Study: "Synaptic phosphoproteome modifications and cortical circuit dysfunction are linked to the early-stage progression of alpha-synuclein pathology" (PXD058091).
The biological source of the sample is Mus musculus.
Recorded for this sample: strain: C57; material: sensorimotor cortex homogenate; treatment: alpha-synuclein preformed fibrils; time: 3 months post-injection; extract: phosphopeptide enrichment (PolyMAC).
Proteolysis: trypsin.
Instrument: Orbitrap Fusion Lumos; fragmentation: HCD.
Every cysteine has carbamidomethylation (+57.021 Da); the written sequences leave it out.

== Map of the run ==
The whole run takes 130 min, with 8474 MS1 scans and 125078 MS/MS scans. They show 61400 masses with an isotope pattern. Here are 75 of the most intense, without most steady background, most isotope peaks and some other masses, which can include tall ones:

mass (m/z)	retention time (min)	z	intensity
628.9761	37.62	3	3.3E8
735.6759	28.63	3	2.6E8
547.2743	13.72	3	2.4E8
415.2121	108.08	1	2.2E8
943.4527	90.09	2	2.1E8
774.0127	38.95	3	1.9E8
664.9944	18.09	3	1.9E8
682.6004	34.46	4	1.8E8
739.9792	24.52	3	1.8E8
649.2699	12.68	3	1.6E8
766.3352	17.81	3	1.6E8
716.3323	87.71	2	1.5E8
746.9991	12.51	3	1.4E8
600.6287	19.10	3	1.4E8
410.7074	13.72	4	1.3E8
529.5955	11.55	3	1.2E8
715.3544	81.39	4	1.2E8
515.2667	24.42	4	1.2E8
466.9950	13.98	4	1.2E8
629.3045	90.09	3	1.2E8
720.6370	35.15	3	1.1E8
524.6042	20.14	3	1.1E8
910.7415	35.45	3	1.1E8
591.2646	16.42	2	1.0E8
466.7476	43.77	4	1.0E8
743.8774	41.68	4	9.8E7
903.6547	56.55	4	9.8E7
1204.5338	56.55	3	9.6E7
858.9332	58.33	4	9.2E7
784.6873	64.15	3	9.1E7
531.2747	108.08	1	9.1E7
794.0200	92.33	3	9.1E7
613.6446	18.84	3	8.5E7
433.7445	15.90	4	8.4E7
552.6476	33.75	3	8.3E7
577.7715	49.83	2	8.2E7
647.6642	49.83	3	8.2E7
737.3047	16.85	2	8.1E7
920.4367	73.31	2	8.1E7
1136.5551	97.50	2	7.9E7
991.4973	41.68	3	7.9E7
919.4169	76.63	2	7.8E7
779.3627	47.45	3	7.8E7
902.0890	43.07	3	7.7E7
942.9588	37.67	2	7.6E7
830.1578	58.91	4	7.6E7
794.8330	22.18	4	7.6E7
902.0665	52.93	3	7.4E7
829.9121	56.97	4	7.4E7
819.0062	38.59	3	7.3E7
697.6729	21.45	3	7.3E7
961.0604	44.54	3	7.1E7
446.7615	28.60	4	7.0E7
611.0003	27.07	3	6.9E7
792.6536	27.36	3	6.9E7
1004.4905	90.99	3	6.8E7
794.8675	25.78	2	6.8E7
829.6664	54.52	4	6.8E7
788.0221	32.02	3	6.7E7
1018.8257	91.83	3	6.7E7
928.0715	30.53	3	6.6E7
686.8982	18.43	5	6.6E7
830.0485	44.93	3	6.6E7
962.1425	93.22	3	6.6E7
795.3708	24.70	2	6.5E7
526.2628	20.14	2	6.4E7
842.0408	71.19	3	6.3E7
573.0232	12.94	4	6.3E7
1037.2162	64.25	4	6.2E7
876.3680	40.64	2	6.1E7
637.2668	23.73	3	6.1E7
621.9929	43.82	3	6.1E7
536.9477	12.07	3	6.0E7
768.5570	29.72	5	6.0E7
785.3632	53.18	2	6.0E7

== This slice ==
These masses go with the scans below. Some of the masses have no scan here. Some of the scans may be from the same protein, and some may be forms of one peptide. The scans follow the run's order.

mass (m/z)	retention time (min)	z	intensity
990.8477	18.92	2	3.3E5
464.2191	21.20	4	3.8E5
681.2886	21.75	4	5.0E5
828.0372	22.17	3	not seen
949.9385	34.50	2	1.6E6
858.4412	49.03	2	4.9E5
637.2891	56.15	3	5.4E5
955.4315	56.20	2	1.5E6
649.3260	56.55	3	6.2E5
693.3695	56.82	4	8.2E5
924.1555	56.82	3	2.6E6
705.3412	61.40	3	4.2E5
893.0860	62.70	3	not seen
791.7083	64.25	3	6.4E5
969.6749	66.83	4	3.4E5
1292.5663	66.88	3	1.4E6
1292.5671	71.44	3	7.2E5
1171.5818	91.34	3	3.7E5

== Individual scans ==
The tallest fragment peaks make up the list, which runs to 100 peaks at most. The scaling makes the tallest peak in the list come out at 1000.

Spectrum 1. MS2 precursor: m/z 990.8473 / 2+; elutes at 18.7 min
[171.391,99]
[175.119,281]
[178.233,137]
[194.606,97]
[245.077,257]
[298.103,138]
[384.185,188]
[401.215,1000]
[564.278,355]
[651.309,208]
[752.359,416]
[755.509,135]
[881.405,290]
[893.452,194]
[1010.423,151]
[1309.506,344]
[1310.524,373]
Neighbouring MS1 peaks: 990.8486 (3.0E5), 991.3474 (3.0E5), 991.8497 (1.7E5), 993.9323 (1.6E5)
Ranking:
* EADEEDS[Phospho]DEETSYPER 99%
Annotated peaks:
175.12: y1
401.22: y3
564.28: y4
651.31: y5
752.36: y6
881.41: y7
384.19: y3-NH3
1309.51: y11-H3PO4
298.10: b3-H2O
245.08: internal-DE

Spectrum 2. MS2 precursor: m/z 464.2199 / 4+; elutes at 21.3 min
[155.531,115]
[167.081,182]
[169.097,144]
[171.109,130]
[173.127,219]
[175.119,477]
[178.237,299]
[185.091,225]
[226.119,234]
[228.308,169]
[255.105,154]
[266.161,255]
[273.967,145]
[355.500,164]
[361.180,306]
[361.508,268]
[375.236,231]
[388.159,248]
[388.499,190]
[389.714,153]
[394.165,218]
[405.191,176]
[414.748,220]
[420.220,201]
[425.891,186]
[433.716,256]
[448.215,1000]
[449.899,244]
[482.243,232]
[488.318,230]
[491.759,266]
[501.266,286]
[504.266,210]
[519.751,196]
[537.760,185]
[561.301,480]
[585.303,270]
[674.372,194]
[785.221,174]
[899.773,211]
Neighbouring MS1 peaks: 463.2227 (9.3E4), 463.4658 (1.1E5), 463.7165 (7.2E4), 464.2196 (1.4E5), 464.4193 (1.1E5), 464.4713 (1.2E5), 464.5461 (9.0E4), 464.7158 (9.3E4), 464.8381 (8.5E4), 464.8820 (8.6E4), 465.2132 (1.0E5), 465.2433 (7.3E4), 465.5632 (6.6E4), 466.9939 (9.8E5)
Ranking:
* HKPPS[Phospho]AEHESLLSGER 50%
* HKPPSAEHES[Phospho]LLSGER 40%
Annotated peaks (top candidate):
175.12: y1
361.18: y3
448.22: y4
561.30: y5
674.37: y6
266.16: b2
394.17: b10+++
433.72: b8-H3PO4++

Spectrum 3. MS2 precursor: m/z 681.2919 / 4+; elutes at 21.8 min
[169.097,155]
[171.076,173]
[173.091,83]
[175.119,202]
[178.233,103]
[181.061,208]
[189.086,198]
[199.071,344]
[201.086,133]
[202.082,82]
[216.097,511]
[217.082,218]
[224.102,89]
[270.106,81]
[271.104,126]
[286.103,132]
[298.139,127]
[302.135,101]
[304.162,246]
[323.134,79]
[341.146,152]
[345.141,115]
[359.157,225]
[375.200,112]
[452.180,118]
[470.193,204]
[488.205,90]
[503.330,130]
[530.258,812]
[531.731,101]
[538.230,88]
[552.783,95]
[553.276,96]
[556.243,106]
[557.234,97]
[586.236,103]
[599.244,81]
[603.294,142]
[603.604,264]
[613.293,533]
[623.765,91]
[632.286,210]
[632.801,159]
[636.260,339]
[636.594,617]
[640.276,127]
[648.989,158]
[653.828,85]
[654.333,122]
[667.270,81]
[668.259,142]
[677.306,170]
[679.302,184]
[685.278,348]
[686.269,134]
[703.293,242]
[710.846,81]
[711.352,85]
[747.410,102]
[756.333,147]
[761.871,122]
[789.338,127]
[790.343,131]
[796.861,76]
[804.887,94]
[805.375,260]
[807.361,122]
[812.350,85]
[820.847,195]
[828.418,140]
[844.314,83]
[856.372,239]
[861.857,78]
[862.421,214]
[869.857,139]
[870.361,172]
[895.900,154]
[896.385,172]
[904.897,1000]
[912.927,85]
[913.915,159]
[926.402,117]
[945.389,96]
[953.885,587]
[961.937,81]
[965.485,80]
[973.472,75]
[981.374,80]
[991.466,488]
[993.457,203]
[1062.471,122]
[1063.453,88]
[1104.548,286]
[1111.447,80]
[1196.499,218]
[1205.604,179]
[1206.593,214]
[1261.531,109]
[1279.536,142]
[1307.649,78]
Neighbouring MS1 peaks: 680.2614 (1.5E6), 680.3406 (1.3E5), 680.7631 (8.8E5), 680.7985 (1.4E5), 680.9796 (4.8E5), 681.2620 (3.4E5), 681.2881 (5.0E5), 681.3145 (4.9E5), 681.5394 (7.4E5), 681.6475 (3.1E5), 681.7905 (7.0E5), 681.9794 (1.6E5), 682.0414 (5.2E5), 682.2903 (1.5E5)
Ranking:
* SQEGTAEIPAECQEEHSKT[Phospho]PEER 95%
Annotated peaks:
175.12: y1
304.16: y2
530.26: y4
926.40: y7
1063.45: y8
953.89: y15++
636.26: y15+++
216.10: b2
345.14: b3
703.29: b7
613.29: y5-H3PO4
828.42: y7-H3PO4
965.49: y8-H3PO4
756.33: y12-H3PO4++
820.85: y13-H3PO4++
856.37: y14-H3PO4++
904.90: y15-H3PO4++
199.07: b2-NH3
556.24: b6-H2O
685.28: b7-H2O
686.27: b7-NH3
298.14: internal-PAE
302.14: internal-TAE
359.16: internal-EGTA
636.59: y15+++ isotope
Probable co-eluting peptide: ESSESTNTTIEDEDTKVR (3+), giving b2 217.08, y4 503.33, y8 991.47, y9 1104.55, y10 1205.60

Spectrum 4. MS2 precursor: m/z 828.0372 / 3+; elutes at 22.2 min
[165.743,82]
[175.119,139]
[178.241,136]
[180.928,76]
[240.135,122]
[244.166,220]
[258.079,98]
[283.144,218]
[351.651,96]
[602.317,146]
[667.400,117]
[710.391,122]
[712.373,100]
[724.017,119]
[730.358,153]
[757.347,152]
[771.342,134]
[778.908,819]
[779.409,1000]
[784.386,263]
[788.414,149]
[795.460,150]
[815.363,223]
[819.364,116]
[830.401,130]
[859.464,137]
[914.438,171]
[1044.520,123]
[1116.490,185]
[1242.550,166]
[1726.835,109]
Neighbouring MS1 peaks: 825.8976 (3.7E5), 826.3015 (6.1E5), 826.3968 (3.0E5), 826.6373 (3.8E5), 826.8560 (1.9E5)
Ranking:
* ANRTEENVSDGS[Phospho]PNAGTVEQTPK as its M+1 isotope 85%
Annotated peaks:
244.17: y2
602.32: y5
859.46: y8
1044.52: y10
815.36: b7
914.44: b8
1116.49: b10
1242.55: b12-H3PO4

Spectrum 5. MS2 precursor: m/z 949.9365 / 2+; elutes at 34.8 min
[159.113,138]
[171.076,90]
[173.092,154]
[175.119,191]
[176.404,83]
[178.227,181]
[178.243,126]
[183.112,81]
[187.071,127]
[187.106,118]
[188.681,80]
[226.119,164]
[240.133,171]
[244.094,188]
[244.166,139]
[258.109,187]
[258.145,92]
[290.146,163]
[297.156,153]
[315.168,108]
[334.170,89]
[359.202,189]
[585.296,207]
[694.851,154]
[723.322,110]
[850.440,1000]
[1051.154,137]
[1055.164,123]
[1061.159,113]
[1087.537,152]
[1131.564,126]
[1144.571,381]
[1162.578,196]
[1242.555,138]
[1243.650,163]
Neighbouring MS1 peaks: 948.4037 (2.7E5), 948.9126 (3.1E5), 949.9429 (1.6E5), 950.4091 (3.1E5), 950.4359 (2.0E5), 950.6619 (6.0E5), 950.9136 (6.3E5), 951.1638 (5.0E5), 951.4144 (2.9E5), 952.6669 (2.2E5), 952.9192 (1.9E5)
Ranking:
* GEGVSQVGPGT[Phospho]PPAPESPR 99%
Annotated peaks:
175.12: y1
359.20: y3
585.30: y5
850.44: y8
1242.56: y12
187.07: b2
244.09: b3
1144.57: y12-H3PO4
1243.65: y13-H3PO4
159.11: internal-VS-CO
187.11: internal-VS
297.16: internal-VSQ-H2O
315.17: internal-VSQ

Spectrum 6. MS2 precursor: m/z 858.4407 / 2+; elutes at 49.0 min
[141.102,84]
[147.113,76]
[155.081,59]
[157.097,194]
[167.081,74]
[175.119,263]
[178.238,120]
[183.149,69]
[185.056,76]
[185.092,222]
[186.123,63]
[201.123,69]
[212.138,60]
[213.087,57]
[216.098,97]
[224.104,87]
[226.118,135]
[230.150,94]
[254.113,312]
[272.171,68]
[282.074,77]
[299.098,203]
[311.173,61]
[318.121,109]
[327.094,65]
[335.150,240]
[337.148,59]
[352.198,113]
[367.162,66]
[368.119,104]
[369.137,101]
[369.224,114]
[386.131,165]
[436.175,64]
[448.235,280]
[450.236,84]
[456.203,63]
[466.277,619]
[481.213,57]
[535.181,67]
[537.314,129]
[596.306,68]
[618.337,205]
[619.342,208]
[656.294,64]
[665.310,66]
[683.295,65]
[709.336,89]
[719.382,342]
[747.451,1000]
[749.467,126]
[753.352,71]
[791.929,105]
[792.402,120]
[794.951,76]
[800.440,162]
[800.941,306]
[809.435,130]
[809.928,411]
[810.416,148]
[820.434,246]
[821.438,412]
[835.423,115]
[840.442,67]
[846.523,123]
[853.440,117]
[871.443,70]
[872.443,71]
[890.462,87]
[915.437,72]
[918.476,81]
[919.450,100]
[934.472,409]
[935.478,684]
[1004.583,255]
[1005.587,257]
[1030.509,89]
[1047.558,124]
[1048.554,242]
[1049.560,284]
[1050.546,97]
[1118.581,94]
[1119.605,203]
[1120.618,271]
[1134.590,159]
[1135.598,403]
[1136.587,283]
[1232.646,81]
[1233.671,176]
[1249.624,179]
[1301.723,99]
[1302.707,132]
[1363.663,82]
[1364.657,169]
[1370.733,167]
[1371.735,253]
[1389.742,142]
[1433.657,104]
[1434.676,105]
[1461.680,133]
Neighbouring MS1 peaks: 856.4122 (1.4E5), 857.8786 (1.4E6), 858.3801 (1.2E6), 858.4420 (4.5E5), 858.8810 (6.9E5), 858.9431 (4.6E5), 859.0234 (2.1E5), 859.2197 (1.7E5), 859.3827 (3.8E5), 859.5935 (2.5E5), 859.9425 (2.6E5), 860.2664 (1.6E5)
Ranking:
* KTSS[Phospho]LDSAVPIAPPPR 70%
* KTS[Phospho]SLDSAVPIAPPPR 25%
Annotated peaks (top candidate):
175.12: y1
272.17: y2
369.22: y3
466.28: y4
537.31: y5
747.45: y7
846.52: y8
1004.58: y10
1119.61: y11
230.15: b2
352.20: y3-NH3
1301.72: y13-H3PO4
212.14: b2-H2O
871.44: b9-H3PO4
872.44: b9-H3PO4 isotope
1005.59: y10 isotope
1120.62: y11 isotope

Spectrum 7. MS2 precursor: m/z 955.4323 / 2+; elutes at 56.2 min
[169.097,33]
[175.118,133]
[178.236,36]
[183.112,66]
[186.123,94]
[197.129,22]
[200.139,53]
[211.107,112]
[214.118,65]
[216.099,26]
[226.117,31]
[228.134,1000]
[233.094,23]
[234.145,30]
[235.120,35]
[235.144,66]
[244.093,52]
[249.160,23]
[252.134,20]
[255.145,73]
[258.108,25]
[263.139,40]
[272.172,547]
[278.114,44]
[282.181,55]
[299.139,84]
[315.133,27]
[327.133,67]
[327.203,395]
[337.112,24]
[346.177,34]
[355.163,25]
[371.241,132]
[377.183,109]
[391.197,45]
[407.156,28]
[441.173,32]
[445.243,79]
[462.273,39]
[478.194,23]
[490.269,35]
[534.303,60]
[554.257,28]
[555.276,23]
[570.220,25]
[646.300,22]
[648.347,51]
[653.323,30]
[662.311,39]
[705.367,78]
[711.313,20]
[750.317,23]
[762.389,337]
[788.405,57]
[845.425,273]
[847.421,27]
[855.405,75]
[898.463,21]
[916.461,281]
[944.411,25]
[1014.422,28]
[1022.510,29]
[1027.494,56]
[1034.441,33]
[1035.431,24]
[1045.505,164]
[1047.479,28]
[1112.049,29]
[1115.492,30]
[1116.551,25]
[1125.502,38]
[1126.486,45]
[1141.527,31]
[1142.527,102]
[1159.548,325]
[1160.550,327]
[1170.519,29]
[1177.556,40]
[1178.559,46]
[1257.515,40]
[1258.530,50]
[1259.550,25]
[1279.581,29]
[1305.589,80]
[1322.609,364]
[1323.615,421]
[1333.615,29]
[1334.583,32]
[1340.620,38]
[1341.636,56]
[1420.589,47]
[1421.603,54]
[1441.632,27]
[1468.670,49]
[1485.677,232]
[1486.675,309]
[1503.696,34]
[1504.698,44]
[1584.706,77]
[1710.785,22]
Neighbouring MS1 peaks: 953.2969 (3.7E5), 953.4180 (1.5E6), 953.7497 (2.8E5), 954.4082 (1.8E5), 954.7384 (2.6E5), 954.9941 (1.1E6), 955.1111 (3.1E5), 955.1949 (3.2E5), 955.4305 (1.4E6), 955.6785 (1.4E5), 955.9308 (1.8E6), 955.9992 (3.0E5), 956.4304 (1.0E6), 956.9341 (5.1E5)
Ranking:
* INVYYNEAT[Phospho]GGNYVPR 99%
Annotated peaks:
175.12: y1
272.17: y2
371.24: y3
534.30: y4
648.35: y5
705.37: y6
762.39: y7
1257.52: y11
1420.59: y12
228.13: b2
327.20: b3
490.27: b4
653.32: b5
255.15: y2-NH3
845.43: y8-H3PO4
916.46: y9-H3PO4
1045.51: y10-H3PO4
1159.55: y11-H3PO4
1322.61: y12-H3PO4
1485.68: y13-H3PO4
211.11: b2-NH3
1441.63: b13-H3PO4
200.14: a2
462.27: a4
186.12: internal-NV-CO
197.13: internal-VP
214.12: internal-NV
216.10: internal-NE-CO
235.14: internal-VY-CO
244.09: internal-NE
263.14: internal-VY
278.11: internal-YN
299.14: internal-YY-CO
327.13: internal-YY
377.18: internal-NVY
407.16: internal-YNE
441.17: internal-YYN
478.19: internal-YNEA
570.22: internal-YYNE
1160.55: y11-H3PO4 isotope
1323.62: y12-H3PO4 isotope
1421.60: y12 isotope
1486.68: y13-H3PO4 isotope

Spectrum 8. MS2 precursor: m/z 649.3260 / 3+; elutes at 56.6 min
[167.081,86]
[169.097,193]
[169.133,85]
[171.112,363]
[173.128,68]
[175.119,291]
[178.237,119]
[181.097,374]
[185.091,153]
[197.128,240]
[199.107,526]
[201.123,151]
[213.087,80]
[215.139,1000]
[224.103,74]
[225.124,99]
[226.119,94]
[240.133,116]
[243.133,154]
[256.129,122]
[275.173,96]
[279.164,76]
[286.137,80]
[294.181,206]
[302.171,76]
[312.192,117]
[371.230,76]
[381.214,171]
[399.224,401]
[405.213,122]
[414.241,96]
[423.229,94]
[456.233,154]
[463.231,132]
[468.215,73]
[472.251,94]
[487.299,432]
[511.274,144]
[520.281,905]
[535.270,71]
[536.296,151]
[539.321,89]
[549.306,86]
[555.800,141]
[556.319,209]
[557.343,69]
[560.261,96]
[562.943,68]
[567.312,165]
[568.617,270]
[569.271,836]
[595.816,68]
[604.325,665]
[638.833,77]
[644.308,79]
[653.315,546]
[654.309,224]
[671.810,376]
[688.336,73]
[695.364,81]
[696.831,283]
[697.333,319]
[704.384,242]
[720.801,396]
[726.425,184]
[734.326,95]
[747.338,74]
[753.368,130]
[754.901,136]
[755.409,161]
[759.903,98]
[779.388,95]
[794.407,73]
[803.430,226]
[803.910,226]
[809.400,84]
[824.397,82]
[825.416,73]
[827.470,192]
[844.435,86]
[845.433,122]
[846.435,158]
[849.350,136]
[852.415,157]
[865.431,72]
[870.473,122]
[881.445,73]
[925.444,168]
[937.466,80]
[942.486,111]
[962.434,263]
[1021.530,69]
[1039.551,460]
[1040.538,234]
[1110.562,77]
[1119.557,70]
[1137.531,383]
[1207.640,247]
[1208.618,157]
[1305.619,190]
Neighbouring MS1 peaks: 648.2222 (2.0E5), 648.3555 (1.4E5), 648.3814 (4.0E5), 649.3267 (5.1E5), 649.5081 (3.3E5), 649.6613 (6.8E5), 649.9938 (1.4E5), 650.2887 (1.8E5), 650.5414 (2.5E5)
Ranking:
* ELPTLSPAPDTGLS[Phospho]PSKR 99%
Annotated peaks:
175.12: y1
487.30: y4
654.31: y5
824.40: y7
925.44: y8
463.23: y8++
1137.53: y10
569.27: y10++
1305.62: y12
653.32: y12++
696.83: y13++
753.37: y14++
803.91: y15++
852.42: y16++
568.62: y16+++
243.13: b2
1021.53: b10
556.32: y5-H3PO4
726.43: y7-H3PO4
827.47: y8-H3PO4
414.24: y8-H3PO4++
942.49: y9-H3PO4
1039.55: y10-H3PO4
520.28: y10-H3PO4++
560.26: y10-H2O++
555.80: y11-H3PO4++
1207.64: y12-H3PO4
604.33: y12-H3PO4++
644.31: y12-H2O++
704.38: y14-H3PO4++
754.90: y15-H3PO4++
803.43: y16-H3PO4++
225.12: b2-H2O
423.23: b4-H2O
215.14: a2
312.19: a3
167.08: internal-SP-H2O
169.10: internal-PA
171.11: internal-GL
173.13: internal-LS-CO
181.10: internal-PT-H2O
185.09: internal-SP
199.11: internal-PT
201.12: internal-LS
213.09: internal-PD
256.13: internal-SPA
302.17: internal-TLS
399.22: internal-PTLS
567.31: internal-PTLSPA
697.33: y13++ isotope
755.41: y15-H3PO4++ isotope

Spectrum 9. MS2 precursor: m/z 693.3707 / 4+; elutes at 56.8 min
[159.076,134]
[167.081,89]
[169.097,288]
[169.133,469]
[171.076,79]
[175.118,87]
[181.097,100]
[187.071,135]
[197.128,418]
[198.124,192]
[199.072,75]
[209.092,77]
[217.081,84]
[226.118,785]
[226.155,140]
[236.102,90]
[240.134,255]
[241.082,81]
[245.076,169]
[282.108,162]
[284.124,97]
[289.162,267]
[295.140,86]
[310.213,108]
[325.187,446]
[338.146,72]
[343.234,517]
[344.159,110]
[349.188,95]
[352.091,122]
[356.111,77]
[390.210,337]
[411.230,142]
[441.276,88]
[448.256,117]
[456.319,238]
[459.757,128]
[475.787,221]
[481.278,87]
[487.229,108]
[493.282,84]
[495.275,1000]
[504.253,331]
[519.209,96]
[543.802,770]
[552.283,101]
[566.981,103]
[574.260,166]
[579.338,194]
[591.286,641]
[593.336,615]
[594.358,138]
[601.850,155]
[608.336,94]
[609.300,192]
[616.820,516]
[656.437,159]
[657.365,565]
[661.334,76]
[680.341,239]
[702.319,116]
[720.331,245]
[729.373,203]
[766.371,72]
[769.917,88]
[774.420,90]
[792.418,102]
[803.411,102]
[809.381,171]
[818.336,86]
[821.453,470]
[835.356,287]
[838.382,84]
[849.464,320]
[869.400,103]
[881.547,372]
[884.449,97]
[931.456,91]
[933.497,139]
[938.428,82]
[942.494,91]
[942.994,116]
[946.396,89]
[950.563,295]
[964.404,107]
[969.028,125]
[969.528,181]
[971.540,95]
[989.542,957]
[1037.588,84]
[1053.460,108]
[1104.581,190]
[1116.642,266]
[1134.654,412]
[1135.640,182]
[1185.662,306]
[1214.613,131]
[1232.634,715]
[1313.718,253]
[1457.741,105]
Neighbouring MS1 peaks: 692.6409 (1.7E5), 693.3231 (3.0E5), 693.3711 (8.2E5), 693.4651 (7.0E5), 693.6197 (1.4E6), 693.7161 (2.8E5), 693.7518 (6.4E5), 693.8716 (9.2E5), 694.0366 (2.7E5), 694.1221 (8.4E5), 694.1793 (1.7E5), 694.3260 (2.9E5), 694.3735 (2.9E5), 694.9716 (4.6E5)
Ranking:
* KLLEHAEPAPVQPQPSS[Phospho]PQTVLPVK 99%
Annotated peaks:
343.23: y3
456.32: y4
656.44: y6
881.55: y8
441.28: y8++
1232.63: y11
616.82: y11++
1457.74: y13
729.37: y13++
821.45: b7
411.23: b7++
459.76: b8++
989.54: b9
495.28: b9++
543.80: b10++
1185.66: b11
593.34: b11++
1313.72: b12
657.37: b12++
769.92: b14++
1214.61: b22++
950.56: y9-H3PO4
475.79: y9-H3PO4++
1134.65: y11-H3PO4
169.13: b3-H2O++
971.54: b9-H2O
169.10: internal-PA
197.13: internal-PV
198.12: internal-QP-CO
226.12: internal-QP
310.21: internal-VLP
325.19: internal-PVQ
338.15: internal-EHA
352.09: internal-PSS[Phospho]

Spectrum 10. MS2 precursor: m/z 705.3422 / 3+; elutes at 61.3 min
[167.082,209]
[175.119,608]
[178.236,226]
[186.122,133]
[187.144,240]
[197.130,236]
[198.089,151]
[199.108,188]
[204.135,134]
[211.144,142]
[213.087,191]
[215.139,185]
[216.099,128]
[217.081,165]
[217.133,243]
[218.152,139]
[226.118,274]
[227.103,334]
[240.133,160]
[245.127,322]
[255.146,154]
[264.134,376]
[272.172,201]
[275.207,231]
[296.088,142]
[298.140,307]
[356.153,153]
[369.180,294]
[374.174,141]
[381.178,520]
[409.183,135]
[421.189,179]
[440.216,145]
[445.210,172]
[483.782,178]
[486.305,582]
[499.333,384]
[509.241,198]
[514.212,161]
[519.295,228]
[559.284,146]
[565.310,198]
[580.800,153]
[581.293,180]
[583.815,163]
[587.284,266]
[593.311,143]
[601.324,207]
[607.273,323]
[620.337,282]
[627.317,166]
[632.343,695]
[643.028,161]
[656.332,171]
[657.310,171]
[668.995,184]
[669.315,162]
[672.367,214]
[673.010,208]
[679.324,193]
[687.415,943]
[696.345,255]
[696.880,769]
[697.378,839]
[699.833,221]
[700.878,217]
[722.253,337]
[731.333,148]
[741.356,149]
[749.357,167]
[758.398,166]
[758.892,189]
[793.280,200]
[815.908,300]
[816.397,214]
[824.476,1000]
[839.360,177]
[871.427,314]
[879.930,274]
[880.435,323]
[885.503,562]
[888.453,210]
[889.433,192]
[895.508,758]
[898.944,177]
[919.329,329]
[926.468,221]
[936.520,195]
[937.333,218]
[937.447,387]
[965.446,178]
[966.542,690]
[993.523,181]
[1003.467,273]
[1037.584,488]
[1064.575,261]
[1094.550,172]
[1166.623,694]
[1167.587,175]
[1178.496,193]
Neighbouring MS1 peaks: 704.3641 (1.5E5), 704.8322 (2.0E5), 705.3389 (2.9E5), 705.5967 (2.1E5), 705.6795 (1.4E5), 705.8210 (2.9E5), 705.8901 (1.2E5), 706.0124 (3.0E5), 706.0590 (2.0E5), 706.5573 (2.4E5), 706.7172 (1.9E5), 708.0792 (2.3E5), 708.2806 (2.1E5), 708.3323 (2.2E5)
Ranking:
* [Gln->pyro-Glu]-QRSS[Phospho]EAASGIQQCLFLKK 60%
* [Gln->pyro-Glu]-QRS[Phospho]SEAASGIQQCLFLKK 30%
Annotated peaks (top candidate):
275.21: y2
936.52: y7
1064.58: y8
696.88: y12++
880.44: y15++
587.28: y15+++
722.25: b6
793.28: b7
937.33: b9
1178.50: b11
839.36: b9-H3PO4
919.33: b9-H2O
741.36: b14-H3PO4++
871.43: b16-H3PO4++
697.38: y12++ isotope

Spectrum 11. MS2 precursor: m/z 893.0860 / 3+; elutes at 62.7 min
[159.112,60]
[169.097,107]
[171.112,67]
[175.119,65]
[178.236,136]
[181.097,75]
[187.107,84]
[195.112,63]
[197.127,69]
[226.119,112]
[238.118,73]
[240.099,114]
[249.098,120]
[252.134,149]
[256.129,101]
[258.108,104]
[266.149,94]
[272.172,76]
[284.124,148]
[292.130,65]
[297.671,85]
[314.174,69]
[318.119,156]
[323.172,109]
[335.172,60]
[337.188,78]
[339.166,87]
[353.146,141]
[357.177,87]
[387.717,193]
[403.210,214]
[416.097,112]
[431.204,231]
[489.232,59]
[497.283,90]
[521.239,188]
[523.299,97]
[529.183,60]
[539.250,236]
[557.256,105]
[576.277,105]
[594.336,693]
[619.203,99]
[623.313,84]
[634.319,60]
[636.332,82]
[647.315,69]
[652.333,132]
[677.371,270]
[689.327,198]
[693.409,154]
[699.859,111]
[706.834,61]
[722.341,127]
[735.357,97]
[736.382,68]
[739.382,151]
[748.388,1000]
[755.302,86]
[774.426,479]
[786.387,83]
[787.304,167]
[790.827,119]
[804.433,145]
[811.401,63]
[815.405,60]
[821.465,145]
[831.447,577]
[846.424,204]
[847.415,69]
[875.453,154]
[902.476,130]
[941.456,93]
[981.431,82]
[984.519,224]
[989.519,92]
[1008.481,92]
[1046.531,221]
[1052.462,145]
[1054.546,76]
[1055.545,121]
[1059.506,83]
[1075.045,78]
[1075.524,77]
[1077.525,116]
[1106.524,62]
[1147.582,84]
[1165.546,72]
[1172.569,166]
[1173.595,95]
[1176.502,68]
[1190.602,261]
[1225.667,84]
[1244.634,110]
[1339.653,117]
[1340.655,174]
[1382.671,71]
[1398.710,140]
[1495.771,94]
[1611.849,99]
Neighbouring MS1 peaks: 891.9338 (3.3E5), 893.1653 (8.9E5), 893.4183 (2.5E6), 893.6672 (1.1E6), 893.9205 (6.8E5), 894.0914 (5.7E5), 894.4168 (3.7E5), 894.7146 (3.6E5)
Ranking:
* [Gln->pyro-Glu]-QHS[Phospho]LPSSEHLGTDGALYQVPPQPR 99%
Annotated peaks:
175.12: y1
272.17: y2
497.28: y4
594.34: y5
297.67: y5++
693.41: y6
821.47: y7
984.52: y8
1225.67: y11
1611.85: y15
1075.05: y20++
249.10: b2
416.10: b3
529.18: b4
755.30: b14++
790.83: b15++
804.43: y7-NH3
318.12: b3-H3PO4
431.20: b4-H3PO4
323.17: internal-PPQ
357.18: internal-DGAL

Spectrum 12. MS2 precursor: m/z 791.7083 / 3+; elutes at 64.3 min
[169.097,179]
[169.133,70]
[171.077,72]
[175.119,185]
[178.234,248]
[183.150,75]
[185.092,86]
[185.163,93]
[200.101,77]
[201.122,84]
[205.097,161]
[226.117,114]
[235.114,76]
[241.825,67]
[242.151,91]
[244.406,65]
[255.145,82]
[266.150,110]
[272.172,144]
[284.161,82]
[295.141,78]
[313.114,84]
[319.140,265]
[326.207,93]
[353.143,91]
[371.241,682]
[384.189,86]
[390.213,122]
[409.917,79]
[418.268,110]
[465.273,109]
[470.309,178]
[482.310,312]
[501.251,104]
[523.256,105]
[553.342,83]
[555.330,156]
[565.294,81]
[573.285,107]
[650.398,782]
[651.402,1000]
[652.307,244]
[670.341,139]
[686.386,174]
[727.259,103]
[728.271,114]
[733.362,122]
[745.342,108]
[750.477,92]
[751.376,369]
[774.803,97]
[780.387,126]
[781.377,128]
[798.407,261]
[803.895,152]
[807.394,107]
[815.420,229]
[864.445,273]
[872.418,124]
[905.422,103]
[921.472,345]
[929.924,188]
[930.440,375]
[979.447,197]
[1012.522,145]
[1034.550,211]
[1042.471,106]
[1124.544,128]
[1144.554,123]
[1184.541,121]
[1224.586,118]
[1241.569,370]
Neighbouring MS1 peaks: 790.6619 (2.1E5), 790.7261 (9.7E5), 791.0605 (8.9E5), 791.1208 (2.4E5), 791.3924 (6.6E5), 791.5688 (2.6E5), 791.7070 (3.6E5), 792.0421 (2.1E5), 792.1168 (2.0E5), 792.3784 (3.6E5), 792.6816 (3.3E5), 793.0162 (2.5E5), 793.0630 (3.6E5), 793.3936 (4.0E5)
Ranking:
* HSLGQEVIGIGGS[Phospho]QDESEVPVR 99%
Annotated peaks:
175.12: y1
371.24: y3
470.31: y4
686.39: y6
815.42: y7
930.44: y8
523.26: b5
652.31: b6
751.38: b7
864.45: b8
921.47: b9
1034.55: b10
798.41: y7-NH3
1184.54: y11-H3PO4
1241.57: y12-H3PO4
733.36: b7-H2O

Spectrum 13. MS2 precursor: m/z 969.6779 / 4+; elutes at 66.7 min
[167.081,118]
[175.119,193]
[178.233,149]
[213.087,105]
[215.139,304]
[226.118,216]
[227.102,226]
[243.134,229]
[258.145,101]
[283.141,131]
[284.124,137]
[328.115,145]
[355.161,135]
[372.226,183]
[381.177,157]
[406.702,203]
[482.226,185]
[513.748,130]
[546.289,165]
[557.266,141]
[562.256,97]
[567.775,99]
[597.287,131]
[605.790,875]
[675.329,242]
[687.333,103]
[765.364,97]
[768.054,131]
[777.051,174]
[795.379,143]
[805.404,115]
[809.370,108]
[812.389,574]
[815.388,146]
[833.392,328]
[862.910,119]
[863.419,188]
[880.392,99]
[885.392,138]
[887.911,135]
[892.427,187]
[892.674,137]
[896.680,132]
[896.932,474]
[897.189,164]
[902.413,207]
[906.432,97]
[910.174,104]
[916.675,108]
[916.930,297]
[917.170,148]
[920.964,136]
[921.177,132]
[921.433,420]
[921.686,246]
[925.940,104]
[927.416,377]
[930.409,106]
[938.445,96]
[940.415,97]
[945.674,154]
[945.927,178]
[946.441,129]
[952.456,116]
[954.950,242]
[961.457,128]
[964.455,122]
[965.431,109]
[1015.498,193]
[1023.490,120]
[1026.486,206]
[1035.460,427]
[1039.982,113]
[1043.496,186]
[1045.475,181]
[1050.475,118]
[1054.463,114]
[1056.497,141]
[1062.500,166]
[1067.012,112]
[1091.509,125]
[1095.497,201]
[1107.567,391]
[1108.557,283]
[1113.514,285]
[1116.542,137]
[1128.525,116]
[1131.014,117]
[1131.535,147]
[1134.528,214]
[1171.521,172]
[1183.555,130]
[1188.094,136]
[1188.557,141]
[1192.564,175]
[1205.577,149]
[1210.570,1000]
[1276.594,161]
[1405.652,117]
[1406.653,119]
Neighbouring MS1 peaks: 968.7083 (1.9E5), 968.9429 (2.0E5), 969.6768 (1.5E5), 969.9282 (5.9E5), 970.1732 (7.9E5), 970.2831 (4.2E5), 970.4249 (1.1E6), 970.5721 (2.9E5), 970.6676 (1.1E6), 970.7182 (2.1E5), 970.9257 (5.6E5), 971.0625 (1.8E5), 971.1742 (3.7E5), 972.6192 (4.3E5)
Ranking:
* APSPEPPTEEVAAETNSTPDDLEAQDALS[Phospho]PETTEEK 85%
Annotated peaks:
833.39: y7
482.23: b5
906.43: b9
1035.46: b10
1134.53: b11
1205.58: b12
1276.59: b13
1405.65: b14
258.15: y2-H2O
815.39: y7-H2O
902.41: y8-H3PO4
1015.50: y9-H3PO4
765.36: y14-H3PO4++
1116.54: b11-H2O
965.43: p-NH3++++
1406.65: b14 isotope

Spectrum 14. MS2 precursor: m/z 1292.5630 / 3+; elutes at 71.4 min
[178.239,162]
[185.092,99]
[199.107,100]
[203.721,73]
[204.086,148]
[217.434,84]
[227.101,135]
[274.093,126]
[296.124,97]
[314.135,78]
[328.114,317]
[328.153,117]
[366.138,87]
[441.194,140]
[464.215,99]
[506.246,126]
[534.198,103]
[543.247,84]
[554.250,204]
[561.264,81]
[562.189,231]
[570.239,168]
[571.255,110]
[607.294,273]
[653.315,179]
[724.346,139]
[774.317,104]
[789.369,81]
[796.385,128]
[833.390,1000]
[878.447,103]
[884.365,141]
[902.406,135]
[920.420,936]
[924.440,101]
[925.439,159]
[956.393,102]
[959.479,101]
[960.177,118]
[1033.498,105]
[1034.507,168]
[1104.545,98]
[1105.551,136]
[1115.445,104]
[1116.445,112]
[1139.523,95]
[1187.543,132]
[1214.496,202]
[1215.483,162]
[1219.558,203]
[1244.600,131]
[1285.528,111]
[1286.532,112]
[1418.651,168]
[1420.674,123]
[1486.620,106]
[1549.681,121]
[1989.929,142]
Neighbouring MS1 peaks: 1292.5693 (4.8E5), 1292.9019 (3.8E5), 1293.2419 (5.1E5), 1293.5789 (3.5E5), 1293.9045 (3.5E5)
Ranking:
* APS[Phospho]PEPPTEEVAAETNSTPDDLEAQDALSPETTEEK 90%
Annotated peaks:
506.25: y4
607.29: y5
833.39: y7
920.42: y8
1033.50: y9
1104.55: y10
1219.56: y11
1418.65: y13
562.19: b5
1115.45: b10
1214.50: b11
1285.53: b12
902.41: y8-H2O
464.22: b5-H3PO4
561.26: b6-H3PO4
1187.54: b12-H3PO4
534.20: a5
185.09: internal-SP
199.11: internal-PT
227.10: internal-PE
296.12: internal-TPD-H2O
314.14: internal-TPD
328.11: internal-PDD
441.19: internal-PDDL
570.24: internal-PDDLE
653.32: internal-PPTEEV
1116.45: b10 isotope
1286.53: b12 isotope

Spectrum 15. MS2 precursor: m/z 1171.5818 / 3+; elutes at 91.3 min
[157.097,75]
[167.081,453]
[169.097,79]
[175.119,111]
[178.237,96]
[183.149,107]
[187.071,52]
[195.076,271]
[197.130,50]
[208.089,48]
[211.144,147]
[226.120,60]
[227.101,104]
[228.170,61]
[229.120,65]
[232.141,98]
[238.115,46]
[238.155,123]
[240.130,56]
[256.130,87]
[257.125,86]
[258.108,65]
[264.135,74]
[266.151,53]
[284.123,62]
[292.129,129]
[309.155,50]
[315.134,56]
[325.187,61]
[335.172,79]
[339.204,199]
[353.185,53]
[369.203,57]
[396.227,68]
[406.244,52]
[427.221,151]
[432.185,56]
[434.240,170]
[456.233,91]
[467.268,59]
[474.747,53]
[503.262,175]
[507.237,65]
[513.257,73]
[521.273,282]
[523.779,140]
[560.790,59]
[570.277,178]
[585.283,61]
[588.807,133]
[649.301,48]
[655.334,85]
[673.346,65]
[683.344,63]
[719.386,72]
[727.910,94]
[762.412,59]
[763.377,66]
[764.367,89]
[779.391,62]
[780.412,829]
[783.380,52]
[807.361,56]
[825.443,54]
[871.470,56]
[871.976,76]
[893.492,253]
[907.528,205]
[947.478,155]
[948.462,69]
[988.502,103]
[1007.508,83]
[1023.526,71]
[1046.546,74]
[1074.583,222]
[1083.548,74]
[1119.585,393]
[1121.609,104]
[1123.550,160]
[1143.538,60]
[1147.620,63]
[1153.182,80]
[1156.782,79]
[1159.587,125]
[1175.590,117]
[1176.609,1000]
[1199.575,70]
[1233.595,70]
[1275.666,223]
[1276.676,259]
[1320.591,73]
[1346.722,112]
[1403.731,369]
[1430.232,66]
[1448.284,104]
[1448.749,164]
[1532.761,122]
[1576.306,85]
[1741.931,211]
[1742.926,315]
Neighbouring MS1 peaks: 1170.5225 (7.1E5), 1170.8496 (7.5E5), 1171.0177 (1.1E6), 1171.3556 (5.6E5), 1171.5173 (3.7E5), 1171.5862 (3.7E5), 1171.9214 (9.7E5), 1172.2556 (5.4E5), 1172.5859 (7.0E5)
Ranking:
* VS[Phospho]PPASPTLDVELGAGEAPLQGAVGPELPLGGSHGR 75%
* VSPPAS[Phospho]PTLDVELGAGEAPLQGAVGPELPLGGSHGR 20%
Annotated peaks (top candidate):
175.12: y1
232.14: y2
369.20: y3
456.23: y4
513.26: y5
257.13: y5++
570.28: y6
780.41: y8
893.49: y9
1119.59: y11
1176.61: y12
588.81: y12++
1275.67: y13
1346.72: y14
1403.73: y15
1741.93: y18
871.47: y18++
762.41: y8-H2O
763.38: y8-NH3
503.26: y10-NH3++
1159.59: y12-NH3
169.10: b2-H3PO4
266.15: b3-H3PO4
434.24: b5-H3PO4
521.27: b6-H3PO4
719.39: b8-H3PO4
947.48: b10-H3PO4
1046.55: b11-H3PO4
1175.59: b12-H3PO4
157.10: internal-VG
183.15: internal-PL-CO
187.07: internal-GE
211.14: internal-PL
227.10: internal-PE
229.12: internal-LD
256.13: internal-PAS
258.11: internal-AGE
284.12: internal-GPE
325.19: internal-AVGP
339.20: internal-PLQ
396.23: internal-PLQG
427.22: internal-PTLD
655.33: internal-PTLDVE
871.98: y18++ isotope
1276.68: y13 isotope
1742.93: y18 isotope

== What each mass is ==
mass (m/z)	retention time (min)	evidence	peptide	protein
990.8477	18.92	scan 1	EADEEDS[Phospho]DEETSYPER	Mtres1
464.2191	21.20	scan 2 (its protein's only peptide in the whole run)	HKPPS[Phospho]AEHESLLSGER (site uncertain)	Cacna1i (rests on one peptide)
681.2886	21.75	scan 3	SQEGTAEIPAECQEEHSKT[Phospho]PEER	Tnks1bp1
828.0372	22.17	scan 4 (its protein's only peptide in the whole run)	ANRTEENVSDGS[Phospho]PNAGTVEQTPK as its M+1 isotope	Cdkn1b (rests on one peptide)
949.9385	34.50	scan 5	GEGVSQVGPGT[Phospho]PPAPESPR	Tnks1bp1
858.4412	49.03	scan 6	KTSS[Phospho]LDSAVPIAPPPR (site uncertain)	Sh3rf1
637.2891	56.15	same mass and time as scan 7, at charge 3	INVYYNEAT[Phospho]GGNYVPR	Tubb4a
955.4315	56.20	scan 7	INVYYNEAT[Phospho]GGNYVPR	Tubb4a
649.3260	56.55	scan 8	ELPTLSPAPDTGLS[Phospho]PSKR	Pi4kb (or a close relative)
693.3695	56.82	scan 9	KLLEHAEPAPVQPQPSS[Phospho]PQTVLPVK	Ube3b
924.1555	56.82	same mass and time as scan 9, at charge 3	KLLEHAEPAPVQPQPSS[Phospho]PQTVLPVK	Ube3b
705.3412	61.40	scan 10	[Gln->pyro-Glu]-QRSS[Phospho]EAASGIQQCLFLKK (site uncertain)	Trim32
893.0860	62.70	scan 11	[Gln->pyro-Glu]-QHS[Phospho]LPSSEHLGTDGALYQVPPQPR	Nckipsd
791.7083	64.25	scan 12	HSLGQEVIGIGGS[Phospho]QDESEVPVR	Tnks1bp1
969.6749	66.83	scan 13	APSPEPPTEEVAAETNSTPDDLEAQDALS[Phospho]PETTEEK	Nckipsd
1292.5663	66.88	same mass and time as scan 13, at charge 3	APSPEPPTEEVAAETNSTPDDLEAQDALS[Phospho]PETTEEK	Nckipsd
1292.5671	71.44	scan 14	APS[Phospho]PEPPTEEVAAETNSTPDDLEAQDALSPETTEEK	Nckipsd
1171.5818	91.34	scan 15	VS[Phospho]PPASPTLDVELGAGEAPLQGAVGPELPLGGSHGR (site uncertain)	Sh3rf1

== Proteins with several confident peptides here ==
- Scans 3, 5 and 12: 3 peptides of 182 kDa tankyrase-1-binding protein (Tnks1bp1, P58871). These scans cover residues 220-242, 523-541 and 795-816 of its 1720 residues.
- Scans 6 and 15: 2 peptides of E3 ubiquitin-protein ligase SH3RF1 (Sh3rf1, Q69ZI1). These scans cover residues 740-775 and 802-817 of its 892 residues.
- Scans 11, 13 and 14: 2 peptides of NCK-interacting protein with SH3 domain (Nckipsd, Q9ESJ4). These scans cover residues 145-168 and 258-293 of its 714 residues.